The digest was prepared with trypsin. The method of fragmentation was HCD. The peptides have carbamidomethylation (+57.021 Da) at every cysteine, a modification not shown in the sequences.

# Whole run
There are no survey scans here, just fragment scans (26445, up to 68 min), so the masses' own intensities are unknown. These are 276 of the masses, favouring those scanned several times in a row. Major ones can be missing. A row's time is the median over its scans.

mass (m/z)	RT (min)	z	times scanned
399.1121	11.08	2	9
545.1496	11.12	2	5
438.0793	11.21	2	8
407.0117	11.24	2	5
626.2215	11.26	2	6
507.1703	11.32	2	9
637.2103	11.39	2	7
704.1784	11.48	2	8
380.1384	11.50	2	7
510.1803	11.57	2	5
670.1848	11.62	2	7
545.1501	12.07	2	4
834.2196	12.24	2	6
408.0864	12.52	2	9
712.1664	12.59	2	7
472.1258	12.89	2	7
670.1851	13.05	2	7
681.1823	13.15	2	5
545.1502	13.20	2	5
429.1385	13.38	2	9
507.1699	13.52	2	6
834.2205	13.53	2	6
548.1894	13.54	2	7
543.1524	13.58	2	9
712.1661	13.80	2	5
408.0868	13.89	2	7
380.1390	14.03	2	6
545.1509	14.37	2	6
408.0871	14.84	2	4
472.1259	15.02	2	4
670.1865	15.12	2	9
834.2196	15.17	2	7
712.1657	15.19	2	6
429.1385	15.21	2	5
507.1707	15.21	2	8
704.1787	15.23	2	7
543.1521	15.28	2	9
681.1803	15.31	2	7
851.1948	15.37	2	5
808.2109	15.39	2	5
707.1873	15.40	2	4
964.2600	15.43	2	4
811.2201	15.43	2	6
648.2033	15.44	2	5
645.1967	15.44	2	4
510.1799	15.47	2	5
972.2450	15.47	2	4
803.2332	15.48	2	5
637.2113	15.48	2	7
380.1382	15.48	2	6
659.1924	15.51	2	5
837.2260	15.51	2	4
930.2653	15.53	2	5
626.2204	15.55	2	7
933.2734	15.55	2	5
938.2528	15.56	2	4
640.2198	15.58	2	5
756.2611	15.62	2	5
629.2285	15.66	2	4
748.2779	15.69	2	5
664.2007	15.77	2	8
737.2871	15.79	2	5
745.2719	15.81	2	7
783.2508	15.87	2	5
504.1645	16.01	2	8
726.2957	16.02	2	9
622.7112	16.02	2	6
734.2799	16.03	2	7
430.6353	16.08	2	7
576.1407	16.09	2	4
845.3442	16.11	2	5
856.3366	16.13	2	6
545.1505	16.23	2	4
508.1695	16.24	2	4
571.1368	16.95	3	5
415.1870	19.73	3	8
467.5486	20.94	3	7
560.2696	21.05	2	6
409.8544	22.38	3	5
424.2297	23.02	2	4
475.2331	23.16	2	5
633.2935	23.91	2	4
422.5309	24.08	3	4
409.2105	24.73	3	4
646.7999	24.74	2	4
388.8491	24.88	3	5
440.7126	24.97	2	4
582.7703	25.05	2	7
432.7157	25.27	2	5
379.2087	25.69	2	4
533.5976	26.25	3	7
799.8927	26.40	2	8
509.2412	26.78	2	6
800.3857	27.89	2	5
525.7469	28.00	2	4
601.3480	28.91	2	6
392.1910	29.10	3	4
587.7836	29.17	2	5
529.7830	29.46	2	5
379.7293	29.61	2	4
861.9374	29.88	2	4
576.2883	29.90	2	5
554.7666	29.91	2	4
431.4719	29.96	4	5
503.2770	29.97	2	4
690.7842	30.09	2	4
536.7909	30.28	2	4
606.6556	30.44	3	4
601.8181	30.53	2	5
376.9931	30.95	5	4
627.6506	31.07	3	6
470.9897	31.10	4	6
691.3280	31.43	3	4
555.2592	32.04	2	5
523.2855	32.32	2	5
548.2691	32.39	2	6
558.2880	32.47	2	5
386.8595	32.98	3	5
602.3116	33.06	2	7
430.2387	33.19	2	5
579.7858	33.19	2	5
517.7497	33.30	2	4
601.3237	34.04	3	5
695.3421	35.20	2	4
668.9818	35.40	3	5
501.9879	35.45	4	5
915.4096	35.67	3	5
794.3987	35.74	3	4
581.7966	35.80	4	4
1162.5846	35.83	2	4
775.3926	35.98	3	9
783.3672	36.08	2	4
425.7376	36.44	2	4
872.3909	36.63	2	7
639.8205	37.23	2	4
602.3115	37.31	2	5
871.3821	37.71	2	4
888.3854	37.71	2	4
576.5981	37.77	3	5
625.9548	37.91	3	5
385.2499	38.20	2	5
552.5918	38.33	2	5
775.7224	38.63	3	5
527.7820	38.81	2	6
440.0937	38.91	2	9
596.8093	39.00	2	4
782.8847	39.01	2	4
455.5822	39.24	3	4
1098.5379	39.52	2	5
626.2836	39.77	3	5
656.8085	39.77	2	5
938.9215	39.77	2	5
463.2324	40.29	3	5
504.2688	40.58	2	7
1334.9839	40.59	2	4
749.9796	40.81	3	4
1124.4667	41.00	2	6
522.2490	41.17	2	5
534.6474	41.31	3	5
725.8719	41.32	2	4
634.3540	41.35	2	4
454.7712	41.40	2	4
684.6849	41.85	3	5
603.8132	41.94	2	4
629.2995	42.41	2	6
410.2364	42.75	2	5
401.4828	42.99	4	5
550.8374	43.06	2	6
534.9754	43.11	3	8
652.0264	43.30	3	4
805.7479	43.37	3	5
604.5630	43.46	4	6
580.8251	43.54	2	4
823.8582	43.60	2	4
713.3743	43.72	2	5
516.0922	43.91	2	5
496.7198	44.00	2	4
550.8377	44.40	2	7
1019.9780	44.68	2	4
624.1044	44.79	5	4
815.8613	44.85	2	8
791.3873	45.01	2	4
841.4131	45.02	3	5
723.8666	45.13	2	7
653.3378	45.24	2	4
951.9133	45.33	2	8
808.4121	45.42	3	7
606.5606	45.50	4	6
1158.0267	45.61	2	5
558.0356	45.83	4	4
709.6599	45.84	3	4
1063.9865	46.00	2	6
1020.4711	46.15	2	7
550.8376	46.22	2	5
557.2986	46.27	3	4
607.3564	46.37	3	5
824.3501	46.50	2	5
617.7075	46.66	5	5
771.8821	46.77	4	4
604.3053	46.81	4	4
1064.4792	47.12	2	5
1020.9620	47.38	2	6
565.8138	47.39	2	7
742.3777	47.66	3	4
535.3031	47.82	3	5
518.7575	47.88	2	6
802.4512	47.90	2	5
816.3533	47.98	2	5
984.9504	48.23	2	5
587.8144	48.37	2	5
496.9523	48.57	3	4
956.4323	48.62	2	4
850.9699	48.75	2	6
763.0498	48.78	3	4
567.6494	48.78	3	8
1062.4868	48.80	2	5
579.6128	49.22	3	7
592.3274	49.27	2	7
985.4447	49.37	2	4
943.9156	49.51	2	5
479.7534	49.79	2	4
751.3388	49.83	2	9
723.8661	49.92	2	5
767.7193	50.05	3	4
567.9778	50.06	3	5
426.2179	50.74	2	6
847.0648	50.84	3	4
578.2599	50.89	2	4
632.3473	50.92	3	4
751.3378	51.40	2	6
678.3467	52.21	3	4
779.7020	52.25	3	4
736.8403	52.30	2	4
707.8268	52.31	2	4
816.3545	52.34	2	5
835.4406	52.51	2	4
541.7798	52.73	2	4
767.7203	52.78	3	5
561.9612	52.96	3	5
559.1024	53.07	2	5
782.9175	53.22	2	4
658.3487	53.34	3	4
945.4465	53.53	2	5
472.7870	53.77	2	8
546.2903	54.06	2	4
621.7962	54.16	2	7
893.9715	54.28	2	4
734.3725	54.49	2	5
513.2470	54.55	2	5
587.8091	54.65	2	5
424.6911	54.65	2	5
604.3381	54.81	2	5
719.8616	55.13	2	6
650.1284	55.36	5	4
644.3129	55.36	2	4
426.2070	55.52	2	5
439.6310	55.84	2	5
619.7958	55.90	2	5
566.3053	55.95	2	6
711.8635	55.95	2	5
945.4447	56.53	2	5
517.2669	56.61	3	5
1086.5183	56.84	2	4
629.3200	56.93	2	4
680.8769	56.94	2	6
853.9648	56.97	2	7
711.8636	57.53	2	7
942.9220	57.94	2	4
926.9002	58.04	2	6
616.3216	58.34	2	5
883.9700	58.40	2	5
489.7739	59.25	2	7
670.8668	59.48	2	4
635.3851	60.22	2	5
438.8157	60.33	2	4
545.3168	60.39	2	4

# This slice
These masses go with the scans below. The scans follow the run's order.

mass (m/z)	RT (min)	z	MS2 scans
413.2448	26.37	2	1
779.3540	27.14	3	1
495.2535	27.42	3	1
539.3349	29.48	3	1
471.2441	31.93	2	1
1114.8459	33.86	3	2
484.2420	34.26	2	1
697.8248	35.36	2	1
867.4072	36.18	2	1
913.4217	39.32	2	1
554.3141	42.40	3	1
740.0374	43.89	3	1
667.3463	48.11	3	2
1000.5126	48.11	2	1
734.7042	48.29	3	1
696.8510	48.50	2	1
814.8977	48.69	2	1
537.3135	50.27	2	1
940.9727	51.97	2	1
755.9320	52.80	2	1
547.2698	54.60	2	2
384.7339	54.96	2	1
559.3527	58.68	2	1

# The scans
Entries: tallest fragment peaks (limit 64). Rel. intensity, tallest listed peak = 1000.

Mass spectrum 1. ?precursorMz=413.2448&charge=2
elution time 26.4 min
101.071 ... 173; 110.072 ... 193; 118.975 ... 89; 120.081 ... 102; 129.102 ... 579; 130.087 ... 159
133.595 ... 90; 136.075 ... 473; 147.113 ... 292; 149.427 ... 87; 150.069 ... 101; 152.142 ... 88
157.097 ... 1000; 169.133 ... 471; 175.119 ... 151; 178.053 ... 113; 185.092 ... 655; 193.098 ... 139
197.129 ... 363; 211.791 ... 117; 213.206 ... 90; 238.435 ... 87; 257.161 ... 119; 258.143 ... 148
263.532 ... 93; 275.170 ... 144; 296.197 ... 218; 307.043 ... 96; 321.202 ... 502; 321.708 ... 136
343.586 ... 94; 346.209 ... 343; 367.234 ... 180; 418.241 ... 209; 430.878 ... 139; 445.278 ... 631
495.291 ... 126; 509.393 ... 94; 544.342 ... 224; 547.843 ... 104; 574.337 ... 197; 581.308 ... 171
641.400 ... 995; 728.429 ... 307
Shortlist:
1. PSPVVAQK	0.99
Explained peaks: Imm-Q 101.071; y1-H2O 129.102; y1-NH3 130.087; y1 147.113; a2 157.097; PV-CO internal 169.133; b2 185.092; PV internal 197.129; y2-H2O 257.161; y2-NH3 258.143; y2 275.170; PVV internal 296.197; y6++ 321.202; y3 346.209; PVVA internal 367.234; y4 445.278; PVVAQ internal 495.291; y5 544.342; y6 641.400; y7 728.429

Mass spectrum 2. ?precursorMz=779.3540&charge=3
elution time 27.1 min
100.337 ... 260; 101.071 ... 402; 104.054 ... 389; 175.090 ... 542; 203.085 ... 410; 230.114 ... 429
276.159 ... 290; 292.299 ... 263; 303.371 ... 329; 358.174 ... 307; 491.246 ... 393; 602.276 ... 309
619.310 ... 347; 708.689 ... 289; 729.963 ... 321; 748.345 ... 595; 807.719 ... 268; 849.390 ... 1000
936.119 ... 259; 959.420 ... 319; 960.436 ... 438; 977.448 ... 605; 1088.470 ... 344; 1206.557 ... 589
Shortlist:
1. MAAEREGQQQTQQTEQSQEK selected as M+1	0.30
2. MAAEREGQ(deam)QQTQQTEQSQEK	0.25
3. MAAEREGQQ(deam)QTQQTEQSQEK	0.20
4. MAAEREGQQQ(deam)TQQTEQSQEK	0.15
The 1 Da shift has two readings: isotope or deamidation.
Explained peaks for the first candidate: Imm-Q 101.071; Imm-M 104.054; a2 175.090; b2 203.085; QT internal 230.114; y2 276.159; QQT internal 358.174; y4 491.246; y5-NH3 602.276; y5 619.310; y6 748.345; y7 849.390; y8-NH3 960.436; y8 977.448; y9-NH3 1088.470; y10 1206.557

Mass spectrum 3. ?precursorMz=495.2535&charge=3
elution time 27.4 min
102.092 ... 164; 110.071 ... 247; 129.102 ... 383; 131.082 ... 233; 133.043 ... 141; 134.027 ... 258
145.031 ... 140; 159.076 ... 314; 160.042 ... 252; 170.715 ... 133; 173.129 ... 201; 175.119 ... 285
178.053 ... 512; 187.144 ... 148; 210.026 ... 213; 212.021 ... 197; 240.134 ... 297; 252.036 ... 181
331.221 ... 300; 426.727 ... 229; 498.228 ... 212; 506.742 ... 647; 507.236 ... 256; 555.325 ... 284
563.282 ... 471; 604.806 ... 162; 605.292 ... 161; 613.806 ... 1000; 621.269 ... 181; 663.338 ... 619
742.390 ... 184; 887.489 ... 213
Shortlist:
1. GTVTLCPTHADRR	0.99
Explained peaks: Imm-H 110.071; a2 131.082; Imm-C(cam) 133.043; b2 159.076; y1 175.119; b3-H2O 240.134; y2 331.221; y7++ 426.727; y8-NH3++ 498.228; y8++ 506.742; y9++ 563.282; y10-H2O++ 604.806; y10-NH3++ 605.292; y10++ 613.806; y11++ 663.338

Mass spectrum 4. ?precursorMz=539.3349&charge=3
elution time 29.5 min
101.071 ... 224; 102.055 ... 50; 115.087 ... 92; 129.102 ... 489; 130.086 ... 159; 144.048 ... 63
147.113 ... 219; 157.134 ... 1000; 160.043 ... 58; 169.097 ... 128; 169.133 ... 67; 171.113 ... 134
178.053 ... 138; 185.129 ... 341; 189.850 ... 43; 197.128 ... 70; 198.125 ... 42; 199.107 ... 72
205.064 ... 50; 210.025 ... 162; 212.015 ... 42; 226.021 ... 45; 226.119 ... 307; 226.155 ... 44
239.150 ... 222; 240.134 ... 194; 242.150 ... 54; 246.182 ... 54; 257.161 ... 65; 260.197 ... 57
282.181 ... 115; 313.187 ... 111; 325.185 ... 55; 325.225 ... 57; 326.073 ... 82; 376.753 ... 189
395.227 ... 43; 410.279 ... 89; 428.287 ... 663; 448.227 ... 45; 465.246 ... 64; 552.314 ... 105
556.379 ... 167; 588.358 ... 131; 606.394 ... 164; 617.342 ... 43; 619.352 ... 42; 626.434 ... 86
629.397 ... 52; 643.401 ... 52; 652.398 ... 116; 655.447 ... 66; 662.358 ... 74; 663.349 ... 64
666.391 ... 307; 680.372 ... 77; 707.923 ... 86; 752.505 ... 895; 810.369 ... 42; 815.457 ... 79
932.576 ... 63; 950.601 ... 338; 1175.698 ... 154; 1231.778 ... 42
Shortlist:
1. ALQKPQPTPVKPAIK	0.99
Explained peaks: Imm-Q 101.071; y1-H2O 129.102; y1-NH3 130.086; y1 147.113; a2 157.134; PA internal 169.097; PV-CO internal 169.133; PT-CO internal 171.113; b2 185.129; PV internal 197.128; PQ-CO internal 198.125; PT internal 199.107; PQ internal 226.119; KP internal 226.155; LQ internal 242.150; QK internal 257.161; y2 260.197; PAI internal 282.181; b3 313.187; b6-NH3++ 325.185; PVK internal 325.225; y7++ 376.753; PTPV internal 395.227; y4 428.287; y5 556.379; y11++ 588.358; PVKPAI internal 606.394; y12-H2O++ 643.401; y12++ 652.398; y6 655.447; b6 666.391; y13-NH3++ 707.923; y7 752.505; y9-H2O 932.576; y9 950.601; y11 1175.698

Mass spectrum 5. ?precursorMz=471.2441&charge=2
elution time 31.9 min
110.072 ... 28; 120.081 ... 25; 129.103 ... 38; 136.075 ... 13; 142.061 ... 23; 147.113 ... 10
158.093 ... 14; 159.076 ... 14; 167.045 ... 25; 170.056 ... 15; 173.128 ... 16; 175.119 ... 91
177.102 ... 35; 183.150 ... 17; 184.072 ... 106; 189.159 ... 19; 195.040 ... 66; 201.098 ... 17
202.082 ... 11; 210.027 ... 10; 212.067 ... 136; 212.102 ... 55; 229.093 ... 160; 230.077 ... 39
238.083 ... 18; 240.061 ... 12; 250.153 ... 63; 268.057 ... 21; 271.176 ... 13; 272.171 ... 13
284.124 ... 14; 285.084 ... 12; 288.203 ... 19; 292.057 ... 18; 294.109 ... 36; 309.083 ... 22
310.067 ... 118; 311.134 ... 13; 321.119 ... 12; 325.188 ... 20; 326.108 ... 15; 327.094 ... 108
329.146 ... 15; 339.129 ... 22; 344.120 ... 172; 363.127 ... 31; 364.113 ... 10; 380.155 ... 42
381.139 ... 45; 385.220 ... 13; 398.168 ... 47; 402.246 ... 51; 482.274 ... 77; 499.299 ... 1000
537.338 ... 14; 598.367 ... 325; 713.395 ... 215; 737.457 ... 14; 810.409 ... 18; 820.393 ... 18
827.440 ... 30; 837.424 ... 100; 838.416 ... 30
Shortlist:
1. NNDVPNIR	0.99
Explained peaks: y1-NH3 158.093; y1 175.119; a2 201.098; ND-CO internal 202.082; b2-NH3 212.067; PN internal 212.102; b2 229.093; ND internal 230.077; y4++ 250.153; y2-NH3 271.176; y2 288.203; PNI internal 325.188; b3-H2O 326.108; b3-NH3 327.094; NDV internal 329.146; b3 344.120; y3-NH3 385.220; y3 402.246; y4-NH3 482.274; y4 499.299; y5 598.367; y6 713.395; y7-NH3 810.409; y7 827.440

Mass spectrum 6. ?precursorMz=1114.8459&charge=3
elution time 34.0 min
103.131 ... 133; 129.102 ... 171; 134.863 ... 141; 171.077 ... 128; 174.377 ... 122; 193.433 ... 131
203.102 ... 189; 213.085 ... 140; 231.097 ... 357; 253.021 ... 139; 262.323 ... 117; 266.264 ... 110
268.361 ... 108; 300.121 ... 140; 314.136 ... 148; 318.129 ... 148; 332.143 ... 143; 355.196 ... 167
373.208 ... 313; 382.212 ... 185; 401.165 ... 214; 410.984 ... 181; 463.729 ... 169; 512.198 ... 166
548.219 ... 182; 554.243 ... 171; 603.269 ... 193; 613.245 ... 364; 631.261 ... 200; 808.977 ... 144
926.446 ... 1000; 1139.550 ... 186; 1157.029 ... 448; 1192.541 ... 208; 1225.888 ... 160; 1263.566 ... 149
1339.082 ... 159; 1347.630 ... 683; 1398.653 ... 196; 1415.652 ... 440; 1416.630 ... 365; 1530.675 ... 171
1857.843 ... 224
Shortlist:
1. TESTETPAAAAPEKTPTEN(deam)GTTETPPEETPEK	0.85
Explained peaks: y1-H2O 129.102; a2 203.102; b2-H2O 213.085; b2 231.097; b3-H2O 300.121; TET-H2O internal 314.136; b3 318.129; TET internal 332.143; y3-H2O 355.196; y3 373.208; b4-H2O 401.165; y8++ 463.729; b5 548.219; PPEET internal 554.243; b6-H2O 631.261; y8 926.446; y21++ 1157.029; y22++ 1192.541; y26++ 1347.630; y13 1415.652; y14 1530.675; y17 1857.843

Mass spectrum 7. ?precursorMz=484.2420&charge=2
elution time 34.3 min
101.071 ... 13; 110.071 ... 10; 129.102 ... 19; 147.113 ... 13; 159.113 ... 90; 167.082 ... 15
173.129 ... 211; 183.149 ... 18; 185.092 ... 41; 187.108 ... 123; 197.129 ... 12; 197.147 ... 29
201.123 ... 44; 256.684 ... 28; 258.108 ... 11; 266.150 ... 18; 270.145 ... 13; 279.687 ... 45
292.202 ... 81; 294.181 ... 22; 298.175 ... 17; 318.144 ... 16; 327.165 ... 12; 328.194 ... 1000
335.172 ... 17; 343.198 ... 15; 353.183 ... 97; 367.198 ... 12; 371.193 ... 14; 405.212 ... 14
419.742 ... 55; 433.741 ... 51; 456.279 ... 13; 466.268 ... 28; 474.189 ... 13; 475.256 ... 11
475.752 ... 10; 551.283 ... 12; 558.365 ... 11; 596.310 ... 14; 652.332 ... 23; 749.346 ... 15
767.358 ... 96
Shortlist:
1. SLDTEQFK	0.90
Explained peaks: Imm-Q 101.071; y1-H2O 129.102; y1 147.113; a2 173.129; b2 201.123; y2 294.181; y3-NH3 405.212; y4 551.283; y5 652.332; y6-H2O 749.346; y6 767.358

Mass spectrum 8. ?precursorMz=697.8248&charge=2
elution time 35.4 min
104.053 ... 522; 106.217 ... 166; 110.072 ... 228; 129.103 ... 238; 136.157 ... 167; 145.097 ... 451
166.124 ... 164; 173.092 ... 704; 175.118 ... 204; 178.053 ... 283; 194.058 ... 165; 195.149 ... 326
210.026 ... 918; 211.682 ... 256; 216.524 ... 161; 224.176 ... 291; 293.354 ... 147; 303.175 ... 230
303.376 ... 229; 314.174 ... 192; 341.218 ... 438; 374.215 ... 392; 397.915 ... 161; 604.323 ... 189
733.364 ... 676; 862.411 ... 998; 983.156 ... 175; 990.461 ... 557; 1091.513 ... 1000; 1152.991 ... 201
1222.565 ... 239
Shortlist:
1. TAMTQEEMVAGAR	0.99
Explained peaks: Imm-M 104.053; a2 145.097; b2 173.092; y1 175.118; y3 303.175; y4 374.215; y6 604.323; y7 733.364; y8 862.411; y9 990.461; y10 1091.513; y11 1222.565

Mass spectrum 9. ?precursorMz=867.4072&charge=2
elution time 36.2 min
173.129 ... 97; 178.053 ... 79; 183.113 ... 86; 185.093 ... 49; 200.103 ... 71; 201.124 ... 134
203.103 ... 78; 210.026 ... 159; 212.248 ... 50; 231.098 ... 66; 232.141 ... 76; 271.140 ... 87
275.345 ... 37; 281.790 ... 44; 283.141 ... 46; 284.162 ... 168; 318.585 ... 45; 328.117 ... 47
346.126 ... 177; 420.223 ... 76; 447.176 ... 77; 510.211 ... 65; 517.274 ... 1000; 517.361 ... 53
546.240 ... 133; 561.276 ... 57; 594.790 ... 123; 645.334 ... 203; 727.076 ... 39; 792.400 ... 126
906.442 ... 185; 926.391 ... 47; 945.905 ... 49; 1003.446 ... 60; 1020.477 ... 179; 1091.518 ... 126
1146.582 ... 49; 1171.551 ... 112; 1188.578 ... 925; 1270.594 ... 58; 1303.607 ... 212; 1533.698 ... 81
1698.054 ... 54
Shortlist:
1. VTTEDPANNFQPSTGR	0.99
Explained peaks: a2 173.129; b2-H2O 183.113; PS internal 185.093; b2 201.124; TT internal 203.103; TE internal 231.098; y2 232.141; PAN internal 283.141; b3-H2O 284.162; TED internal 346.126; y4 420.223; TTED internal 447.176; y5 517.274; b5 546.240; y11++ 594.790; y6 645.334; y7 792.400; y8 906.442; y9-NH3 1003.446; y9 1020.477; y10 1091.518; y11-NH3 1171.551; y11 1188.578; y12 1303.607; y14 1533.698

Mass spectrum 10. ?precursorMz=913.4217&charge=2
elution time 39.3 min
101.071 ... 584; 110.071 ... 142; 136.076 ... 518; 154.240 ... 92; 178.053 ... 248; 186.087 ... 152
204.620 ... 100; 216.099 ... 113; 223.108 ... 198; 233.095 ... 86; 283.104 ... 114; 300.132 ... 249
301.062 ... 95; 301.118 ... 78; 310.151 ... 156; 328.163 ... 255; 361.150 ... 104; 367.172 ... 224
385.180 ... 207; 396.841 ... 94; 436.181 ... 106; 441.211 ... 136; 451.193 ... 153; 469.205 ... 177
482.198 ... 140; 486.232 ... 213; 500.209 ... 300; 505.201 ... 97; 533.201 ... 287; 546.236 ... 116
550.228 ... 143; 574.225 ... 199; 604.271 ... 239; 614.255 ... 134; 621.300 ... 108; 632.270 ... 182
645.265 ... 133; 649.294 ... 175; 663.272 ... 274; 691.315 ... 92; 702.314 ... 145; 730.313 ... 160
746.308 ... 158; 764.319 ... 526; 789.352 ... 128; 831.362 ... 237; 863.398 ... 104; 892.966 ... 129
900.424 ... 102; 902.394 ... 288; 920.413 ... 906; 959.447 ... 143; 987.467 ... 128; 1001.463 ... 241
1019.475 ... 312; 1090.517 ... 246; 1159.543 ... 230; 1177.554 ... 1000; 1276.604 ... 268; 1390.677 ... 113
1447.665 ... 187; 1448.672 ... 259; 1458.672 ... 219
Shortlist:
1. YSQGNVSAVGVTYDGHTA	0.99
Explained peaks: Imm-Q 101.071; Imm-H 110.071; Imm-Y 136.076; QG internal 186.087; SQ internal 216.099; a2 223.108; b2-H2O 233.095; QGN internal 300.132; y3-H2O 310.151; y3 328.163; b3-H2O 361.150; y4-H2O 367.172; y4 385.180; b4 436.181; y5-H2O 482.198; y5 500.209; b5-NH3 533.201; b5 550.228; a6 621.300; b6-NH3 632.270; y6-H2O 645.265; b6 649.294; y6 663.272; y7-H2O 746.308; y7 764.319; b8-H2O 789.352; y8 863.398; y9-H2O 902.394; y9 920.413; y10-H2O 1001.463; y10 1019.475; y11 1090.517; y12-H2O 1159.543; y12 1177.554; y13 1276.604; y14 1390.677; y15 1447.665; y15 13C 1448.672

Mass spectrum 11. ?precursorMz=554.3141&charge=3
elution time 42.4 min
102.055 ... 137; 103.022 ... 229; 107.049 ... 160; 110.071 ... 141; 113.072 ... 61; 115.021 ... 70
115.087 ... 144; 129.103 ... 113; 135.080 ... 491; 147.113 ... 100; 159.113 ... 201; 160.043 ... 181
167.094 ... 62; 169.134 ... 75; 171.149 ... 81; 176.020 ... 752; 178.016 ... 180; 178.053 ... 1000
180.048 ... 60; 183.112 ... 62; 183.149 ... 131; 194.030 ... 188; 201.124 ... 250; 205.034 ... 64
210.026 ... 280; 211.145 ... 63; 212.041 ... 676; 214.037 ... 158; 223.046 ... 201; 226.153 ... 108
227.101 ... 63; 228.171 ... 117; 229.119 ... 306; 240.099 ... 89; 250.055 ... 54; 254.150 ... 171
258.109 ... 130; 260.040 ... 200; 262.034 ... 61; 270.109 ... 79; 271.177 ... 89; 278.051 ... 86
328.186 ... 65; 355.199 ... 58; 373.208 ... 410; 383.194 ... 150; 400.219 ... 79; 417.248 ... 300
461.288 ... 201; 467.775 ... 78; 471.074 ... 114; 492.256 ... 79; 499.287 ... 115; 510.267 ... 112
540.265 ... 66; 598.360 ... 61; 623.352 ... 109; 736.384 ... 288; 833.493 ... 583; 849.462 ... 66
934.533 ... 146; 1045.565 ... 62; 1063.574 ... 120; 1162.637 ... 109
Shortlist:
1. LR(cit)EVVETPLLHPEK	0.90
Explained peaks: Imm-E 102.055; Imm-H 110.071; y1-H2O 129.103; y1 147.113; b2-NH3 254.150; b2 271.177; EVV internal 328.186; y3-H2O 355.199; y3 373.208; b3-NH3 383.194; b3 400.219; y7++ 417.248; PLLH internal 461.288; y8++ 467.775; y4-H2O 492.256; b4 499.287; y4 510.267; b5 598.360; y5 623.352; y7 833.493; y8 934.533; y9-H2O 1045.565; y9 1063.574; y10 1162.637

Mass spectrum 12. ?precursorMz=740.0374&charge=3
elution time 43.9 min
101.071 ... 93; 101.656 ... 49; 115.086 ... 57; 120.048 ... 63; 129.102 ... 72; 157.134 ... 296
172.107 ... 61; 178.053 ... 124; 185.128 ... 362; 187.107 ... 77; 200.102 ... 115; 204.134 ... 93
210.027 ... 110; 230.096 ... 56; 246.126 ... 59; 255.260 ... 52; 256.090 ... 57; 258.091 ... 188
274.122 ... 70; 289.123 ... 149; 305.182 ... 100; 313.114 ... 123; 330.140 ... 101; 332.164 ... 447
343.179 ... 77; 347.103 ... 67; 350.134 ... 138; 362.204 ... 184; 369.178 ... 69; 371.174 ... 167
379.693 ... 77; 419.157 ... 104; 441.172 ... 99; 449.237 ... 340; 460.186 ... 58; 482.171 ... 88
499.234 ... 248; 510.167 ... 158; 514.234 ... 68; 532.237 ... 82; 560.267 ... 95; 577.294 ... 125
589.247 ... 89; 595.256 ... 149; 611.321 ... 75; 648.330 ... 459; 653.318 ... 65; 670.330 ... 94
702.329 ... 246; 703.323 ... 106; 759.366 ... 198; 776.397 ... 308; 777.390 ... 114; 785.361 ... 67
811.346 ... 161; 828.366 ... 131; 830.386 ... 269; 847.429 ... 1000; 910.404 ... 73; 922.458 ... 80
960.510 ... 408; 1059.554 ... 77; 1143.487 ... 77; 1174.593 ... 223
Shortlist:
1. AIM(ox)PCIQ(deam)GRDVIAQAQSGTGK	0.70
2. AIM(ox)PCIQGRDVIAQAQSGTGK selected as M+1	0.20
The 1 Da shift has two readings: isotope or deamidation.
Explained peaks for the first candidate: Imm-Q 101.071; y1-H2O 129.102; a2 157.134; AQ-CO internal 172.107; b2 185.128; y2-NH3 187.107; AQ internal 200.102; y2 204.134; PC-CO internal 230.096; CI-CO internal 246.126; PC internal 258.091; CI internal 274.122; y3 305.182; b3 332.164; y4 362.204; PCI internal 371.174; y8-H2O++ 379.693; y5 449.237; CIQ(deam)G internal 460.186; b9-NH3++ 514.234; y6-NH3 560.267; y6 577.294; b5 589.247; y7 648.330; b6 702.329; y8-NH3 759.366; y8 776.397; y9 847.429; y10 960.510

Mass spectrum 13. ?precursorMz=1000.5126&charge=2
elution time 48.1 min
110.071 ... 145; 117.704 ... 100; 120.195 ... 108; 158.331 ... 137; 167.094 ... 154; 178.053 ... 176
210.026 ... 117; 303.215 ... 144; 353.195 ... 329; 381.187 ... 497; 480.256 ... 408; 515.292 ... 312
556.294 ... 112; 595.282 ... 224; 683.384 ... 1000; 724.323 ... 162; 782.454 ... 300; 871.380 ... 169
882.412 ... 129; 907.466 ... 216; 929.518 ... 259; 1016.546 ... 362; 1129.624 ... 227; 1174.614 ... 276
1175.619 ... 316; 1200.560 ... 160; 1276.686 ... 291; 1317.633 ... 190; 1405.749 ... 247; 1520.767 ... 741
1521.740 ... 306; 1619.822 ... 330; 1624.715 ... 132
Shortlist:
1. SVGHVDEFLSFVPAPDRK	0.99
Explained peaks: Imm-H 110.071; y2 303.215; a4 353.195; b4 381.187; b5 480.256; y4 515.292; b6 595.282; y6 683.384; b7 724.323; y7 782.454; b8 871.380; y16++ 907.466; y8 929.518; y9 1016.546; y10 1129.624; b11-H2O 1200.560; y11 1276.686; b12 1317.633; y12 1405.749; y13 1520.767; y14 1619.822

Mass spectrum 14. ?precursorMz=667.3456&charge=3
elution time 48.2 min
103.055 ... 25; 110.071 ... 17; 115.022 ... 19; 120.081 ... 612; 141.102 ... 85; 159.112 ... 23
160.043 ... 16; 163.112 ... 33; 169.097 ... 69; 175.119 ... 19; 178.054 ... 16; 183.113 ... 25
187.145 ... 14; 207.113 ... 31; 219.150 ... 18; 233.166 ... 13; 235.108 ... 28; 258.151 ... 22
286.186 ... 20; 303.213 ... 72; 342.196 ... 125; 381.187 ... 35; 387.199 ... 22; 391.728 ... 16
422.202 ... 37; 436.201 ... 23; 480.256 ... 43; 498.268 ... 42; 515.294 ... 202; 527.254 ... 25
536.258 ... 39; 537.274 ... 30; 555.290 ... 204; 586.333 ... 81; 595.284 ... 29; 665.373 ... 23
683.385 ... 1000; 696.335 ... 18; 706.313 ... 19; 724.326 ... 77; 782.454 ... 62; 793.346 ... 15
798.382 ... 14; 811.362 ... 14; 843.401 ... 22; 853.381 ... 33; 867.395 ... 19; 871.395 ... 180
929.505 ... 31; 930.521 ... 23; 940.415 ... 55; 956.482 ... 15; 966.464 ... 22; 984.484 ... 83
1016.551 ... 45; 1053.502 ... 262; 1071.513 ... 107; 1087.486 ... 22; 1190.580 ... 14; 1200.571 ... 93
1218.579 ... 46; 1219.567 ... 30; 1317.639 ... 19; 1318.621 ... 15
Same neutral mass as scan 13, in a different charge state and at about the same time. Shared peaks include that scan's b7, b8, b12, y2, y4, y6, y7 and y9.
Shortlist:
1. SVGHVDEFLSFVPAPDRK	0.99
Explained peaks: Imm-H 110.071; Imm-F 120.081; a2 159.112; b2-H2O 169.097; SF-CO internal 207.113; SF internal 235.108; y4++ 258.151; y2-NH3 286.186; y2 303.213; y6++ 342.196; b4 381.187; y7++ 391.728; b8++ 436.201; b5 480.256; y4-NH3 498.268; y4 515.294; b10-H2O++ 527.254; b10++ 536.258; PAPDR internal 537.274; y5 586.333; b6 595.284; y6-H2O 665.373; y6 683.385; a7 696.335; b7-H2O 706.313; b7 724.326; y7 782.454; a8 843.401; b8-H2O 853.381; b8 871.395; a9 956.482; b9-H2O 966.464; b9 984.484; y9 1016.551; b10-H2O 1053.502; b10 1071.513; a11 1190.580; b11-H2O 1200.571; b11 1218.579; b12 1317.639

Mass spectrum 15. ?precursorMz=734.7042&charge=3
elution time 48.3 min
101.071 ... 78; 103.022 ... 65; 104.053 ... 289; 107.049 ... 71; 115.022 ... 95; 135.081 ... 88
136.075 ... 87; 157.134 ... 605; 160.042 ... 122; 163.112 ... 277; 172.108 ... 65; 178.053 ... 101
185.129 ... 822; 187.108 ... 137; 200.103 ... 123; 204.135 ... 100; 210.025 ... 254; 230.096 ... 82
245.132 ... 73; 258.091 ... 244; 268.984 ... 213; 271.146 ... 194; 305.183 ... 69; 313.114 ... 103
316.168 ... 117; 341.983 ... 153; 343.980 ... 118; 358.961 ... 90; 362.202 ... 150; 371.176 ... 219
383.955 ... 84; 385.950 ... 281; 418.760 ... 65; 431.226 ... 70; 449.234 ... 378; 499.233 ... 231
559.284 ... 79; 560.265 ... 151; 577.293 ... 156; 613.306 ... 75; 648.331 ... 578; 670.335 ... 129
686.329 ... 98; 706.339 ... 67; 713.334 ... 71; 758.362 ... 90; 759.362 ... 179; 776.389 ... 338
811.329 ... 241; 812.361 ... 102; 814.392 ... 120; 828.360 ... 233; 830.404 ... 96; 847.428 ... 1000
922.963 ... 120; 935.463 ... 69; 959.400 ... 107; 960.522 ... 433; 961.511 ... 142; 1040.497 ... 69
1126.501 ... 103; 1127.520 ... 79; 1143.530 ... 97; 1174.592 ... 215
Shortlist:
1. AIMPCIQ(deam)GRDVIAQAQSGTGK	0.90
Explained peaks: Imm-Q 101.071; Imm-M 104.053; a2 157.134; AQ-CO internal 172.108; b2 185.129; y2-NH3 187.108; AQ internal 200.103; y2 204.135; PC-CO internal 230.096; IM internal 245.132; PC internal 258.091; y3 305.183; b3 316.168; y4 362.202; PCI internal 371.176; y5-H2O 431.226; y5 449.234; y6-H2O 559.284; y6-NH3 560.265; y6 577.293; y7 648.331; b6 686.329; y8-NH3 759.362; y8 776.389; y9-NH3 830.404; y9 847.428; y18-NH3++ 935.463; y10 960.522; b10-NH3 1126.501; b10 1143.530; y12 1174.592

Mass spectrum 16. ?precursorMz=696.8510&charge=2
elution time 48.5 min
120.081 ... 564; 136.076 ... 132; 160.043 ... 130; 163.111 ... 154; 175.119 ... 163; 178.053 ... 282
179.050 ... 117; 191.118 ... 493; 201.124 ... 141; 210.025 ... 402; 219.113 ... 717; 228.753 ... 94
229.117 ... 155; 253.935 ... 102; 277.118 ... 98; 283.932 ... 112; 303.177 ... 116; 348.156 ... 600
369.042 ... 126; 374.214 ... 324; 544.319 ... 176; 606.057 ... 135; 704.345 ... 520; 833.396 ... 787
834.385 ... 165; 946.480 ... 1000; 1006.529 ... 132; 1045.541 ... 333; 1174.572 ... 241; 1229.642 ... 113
Shortlist:
1. AFEVLECAVAQR	0.99
Explained peaks: Imm-F 120.081; y1 175.119; a2 191.118; EV-CO internal 201.124; b2 219.113; EV internal 229.117; FE internal 277.118; y2 303.177; b3 348.156; y3 374.214; y5 544.319; y6 704.345; y7 833.396; y8 946.480; y9 1045.541; y10 1174.572

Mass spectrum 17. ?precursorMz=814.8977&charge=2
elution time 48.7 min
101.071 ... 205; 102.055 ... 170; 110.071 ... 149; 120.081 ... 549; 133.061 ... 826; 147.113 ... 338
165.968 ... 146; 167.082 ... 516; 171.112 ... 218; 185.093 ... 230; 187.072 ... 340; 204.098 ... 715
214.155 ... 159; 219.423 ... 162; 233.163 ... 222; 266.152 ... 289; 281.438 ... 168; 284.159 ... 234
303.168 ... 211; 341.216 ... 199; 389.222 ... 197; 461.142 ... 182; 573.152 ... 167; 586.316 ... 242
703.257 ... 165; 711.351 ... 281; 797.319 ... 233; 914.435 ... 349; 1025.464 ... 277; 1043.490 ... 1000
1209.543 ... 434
Shortlist: none found

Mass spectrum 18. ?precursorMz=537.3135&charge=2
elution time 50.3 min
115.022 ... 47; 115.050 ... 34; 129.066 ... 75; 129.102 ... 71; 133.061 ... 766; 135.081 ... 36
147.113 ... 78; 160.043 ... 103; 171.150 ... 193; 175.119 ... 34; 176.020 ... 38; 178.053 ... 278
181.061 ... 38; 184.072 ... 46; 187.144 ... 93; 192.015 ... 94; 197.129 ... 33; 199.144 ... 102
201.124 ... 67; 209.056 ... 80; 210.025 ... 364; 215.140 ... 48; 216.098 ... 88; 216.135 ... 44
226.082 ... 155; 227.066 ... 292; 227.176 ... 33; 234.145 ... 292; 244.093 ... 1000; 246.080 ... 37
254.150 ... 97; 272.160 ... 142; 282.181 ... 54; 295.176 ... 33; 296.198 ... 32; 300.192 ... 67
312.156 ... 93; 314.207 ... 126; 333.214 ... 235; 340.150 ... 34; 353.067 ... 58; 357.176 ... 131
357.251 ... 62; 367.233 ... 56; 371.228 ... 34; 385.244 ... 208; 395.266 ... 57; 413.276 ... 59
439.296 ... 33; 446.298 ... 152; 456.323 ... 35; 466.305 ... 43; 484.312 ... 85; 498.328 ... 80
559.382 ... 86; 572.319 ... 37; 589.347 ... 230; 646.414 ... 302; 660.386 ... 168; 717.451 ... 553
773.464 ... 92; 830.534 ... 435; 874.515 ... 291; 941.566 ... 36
Shortlist:
1. DQLASLLVSK	0.99
Explained peaks: y1-H2O 129.102; y1 147.113; SL internal 201.124; a2 216.098; y2-H2O 216.135; b2-H2O 226.082; b2-NH3 227.066; LL internal 227.176; y2 234.145; b2 244.093; LAS-H2O internal 254.150; LAS internal 272.160; LVS-H2O internal 282.181; SLL-H2O internal 296.198; LVS internal 300.192; SLL internal 314.207; y3 333.214; b3-NH3 340.150; b3 357.176; LASL internal 385.244; SLLV internal 413.276; y4 446.298; y5 559.382; y6 646.414; y7 717.451; y8 830.534; y9-NH3 941.566

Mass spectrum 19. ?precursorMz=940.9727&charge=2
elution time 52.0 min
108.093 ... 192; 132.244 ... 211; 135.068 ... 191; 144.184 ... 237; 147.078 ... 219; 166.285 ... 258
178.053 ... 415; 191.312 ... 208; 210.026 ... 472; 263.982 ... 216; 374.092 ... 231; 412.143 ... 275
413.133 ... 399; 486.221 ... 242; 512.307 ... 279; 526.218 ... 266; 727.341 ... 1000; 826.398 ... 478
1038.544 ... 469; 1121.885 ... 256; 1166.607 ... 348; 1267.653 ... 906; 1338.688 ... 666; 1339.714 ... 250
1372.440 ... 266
Shortlist:
1. QADDLATQVLVSSGYASR	0.90
Explained peaks: b4-H2O 412.143; y8 826.398; y10 1038.544; y11 1166.607; y12 1267.653; y13 1338.688

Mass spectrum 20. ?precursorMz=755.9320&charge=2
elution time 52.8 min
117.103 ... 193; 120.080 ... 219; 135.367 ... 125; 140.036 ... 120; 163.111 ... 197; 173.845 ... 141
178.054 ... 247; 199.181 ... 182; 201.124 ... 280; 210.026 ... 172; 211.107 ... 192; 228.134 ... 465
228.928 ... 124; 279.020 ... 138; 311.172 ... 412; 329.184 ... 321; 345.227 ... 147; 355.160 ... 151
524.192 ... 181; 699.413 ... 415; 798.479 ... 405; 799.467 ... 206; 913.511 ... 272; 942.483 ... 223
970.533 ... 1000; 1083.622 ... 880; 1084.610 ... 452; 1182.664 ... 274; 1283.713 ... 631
Shortlist:
1. VQTVLGDVSPAVLGR	0.99
Explained peaks: TV internal 201.124; b2-NH3 211.107; b2 228.134; b3-H2O 311.172; b3 329.184; y3 345.227; y7 699.413; y8 798.479; y9 913.511; y10 970.533; y11 1083.622; y12 1182.664; y13 1283.713

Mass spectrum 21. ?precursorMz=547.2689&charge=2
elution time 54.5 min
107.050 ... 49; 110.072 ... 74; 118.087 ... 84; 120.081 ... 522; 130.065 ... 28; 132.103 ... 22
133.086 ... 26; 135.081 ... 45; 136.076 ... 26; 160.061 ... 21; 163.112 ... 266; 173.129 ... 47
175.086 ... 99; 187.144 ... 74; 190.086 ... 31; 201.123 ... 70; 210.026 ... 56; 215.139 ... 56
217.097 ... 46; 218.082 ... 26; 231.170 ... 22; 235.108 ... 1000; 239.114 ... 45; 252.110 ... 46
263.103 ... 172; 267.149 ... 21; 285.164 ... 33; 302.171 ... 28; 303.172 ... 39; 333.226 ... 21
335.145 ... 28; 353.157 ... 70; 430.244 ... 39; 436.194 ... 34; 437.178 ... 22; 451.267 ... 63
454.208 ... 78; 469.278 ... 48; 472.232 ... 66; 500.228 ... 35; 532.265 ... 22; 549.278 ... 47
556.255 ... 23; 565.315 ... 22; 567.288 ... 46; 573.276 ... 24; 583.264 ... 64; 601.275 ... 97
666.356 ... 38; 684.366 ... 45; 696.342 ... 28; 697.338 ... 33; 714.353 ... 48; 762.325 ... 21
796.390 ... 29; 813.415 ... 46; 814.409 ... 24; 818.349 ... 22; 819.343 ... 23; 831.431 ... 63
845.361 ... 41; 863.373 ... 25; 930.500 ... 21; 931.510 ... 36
Shortlist:
1. DFFTNHTLV	0.99
Explained peaks: Imm-H 110.072; y1 118.087; Imm-F 120.081; TL-CO internal 187.144; TL internal 215.139; y2 231.170; a2 235.108; HT internal 239.114; NH internal 252.110; b2 263.103; TNH-H2O internal 335.145; TNH internal 353.157; y4-H2O 451.267; TNHT internal 454.208; y4 469.278; FTNH internal 500.228; y5-H2O 565.315; y6-H2O 666.356; y6 684.366; b6 762.325; y7-H2O 813.415; y7-NH3 814.409; y7 831.431; b7-H2O 845.361; b7 863.373

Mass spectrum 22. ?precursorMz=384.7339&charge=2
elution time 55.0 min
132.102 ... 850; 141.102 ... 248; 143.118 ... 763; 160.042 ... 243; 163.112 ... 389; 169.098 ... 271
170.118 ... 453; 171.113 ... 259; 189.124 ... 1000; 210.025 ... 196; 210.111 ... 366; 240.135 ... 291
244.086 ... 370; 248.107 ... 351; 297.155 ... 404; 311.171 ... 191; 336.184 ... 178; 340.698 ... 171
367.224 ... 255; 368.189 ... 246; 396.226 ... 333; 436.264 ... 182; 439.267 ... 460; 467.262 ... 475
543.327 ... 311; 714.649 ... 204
Shortlist:
1. APAAGVLGL	0.99
Explained peaks: y1 132.102; a2 141.102; b2 169.098; y2-H2O 171.113; y2 189.124; b3 240.135; PAAG internal 297.155; b4 311.171; b5 368.189; PAAGV internal 396.226; a6 439.267; b6 467.262

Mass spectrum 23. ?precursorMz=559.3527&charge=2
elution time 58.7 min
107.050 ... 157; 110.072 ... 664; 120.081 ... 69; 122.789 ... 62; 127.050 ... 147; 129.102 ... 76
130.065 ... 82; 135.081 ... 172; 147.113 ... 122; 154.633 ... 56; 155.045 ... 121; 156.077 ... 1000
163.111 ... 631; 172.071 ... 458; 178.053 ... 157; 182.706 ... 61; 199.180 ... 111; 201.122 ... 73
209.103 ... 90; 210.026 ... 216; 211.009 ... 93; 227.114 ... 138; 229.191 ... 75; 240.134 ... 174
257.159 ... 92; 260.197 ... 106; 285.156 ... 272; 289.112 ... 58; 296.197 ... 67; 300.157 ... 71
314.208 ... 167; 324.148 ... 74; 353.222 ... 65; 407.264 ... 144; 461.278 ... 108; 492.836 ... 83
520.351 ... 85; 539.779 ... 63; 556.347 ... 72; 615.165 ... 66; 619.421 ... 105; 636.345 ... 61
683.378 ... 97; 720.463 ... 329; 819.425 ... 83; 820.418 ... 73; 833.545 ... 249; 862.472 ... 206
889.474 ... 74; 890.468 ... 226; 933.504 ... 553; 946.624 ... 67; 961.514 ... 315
Shortlist:
1. GNIITVLFIK	0.99
Explained peaks: Imm-F 120.081; y1-H2O 129.102; y1 147.113; b2-NH3 155.045; b2 172.071; a3 257.159; y2 260.197; b3 285.156; ITV-H2O internal 296.197; ITV internal 314.208; y3 407.264; TVLF internal 461.278; y4 520.351; y5 619.421; y6 720.463; y7 833.545; y8 946.624

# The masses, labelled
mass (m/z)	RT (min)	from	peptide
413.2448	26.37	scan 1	PSPVVAQK
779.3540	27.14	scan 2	MAAEREGQQQTQQTEQSQEK selected as M+1 (uncertain)
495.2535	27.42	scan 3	GTVTLCPTHADRR
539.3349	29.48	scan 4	ALQKPQPTPVKPAIK
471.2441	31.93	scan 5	NNDVPNIR
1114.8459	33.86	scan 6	TESTETPAAAAPEKTPTEN(deam)GTTETPPEETPEK
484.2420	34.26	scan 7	SLDTEQFK
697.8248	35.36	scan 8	TAMTQEEMVAGAR
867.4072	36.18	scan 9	VTTEDPANNFQPSTGR
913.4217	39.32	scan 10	YSQGNVSAVGVTYDGHTA
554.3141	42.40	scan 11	LR(cit)EVVETPLLHPEK
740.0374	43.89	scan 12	AIM(ox)PCIQ(deam)GRDVIAQAQSGTGK (uncertain)
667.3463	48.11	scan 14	SVGHVDEFLSFVPAPDRK
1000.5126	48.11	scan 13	SVGHVDEFLSFVPAPDRK
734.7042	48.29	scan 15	AIMPCIQ(deam)GRDVIAQAQSGTGK
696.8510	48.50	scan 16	AFEVLECAVAQR
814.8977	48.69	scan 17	unassigned
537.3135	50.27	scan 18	DQLASLLVSK
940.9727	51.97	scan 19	QADDLATQVLVSSGYASR
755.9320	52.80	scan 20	VQTVLGDVSPAVLGR
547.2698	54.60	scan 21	DFFTNHTLV
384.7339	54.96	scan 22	APAAGVLGL
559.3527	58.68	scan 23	GNIITVLFIK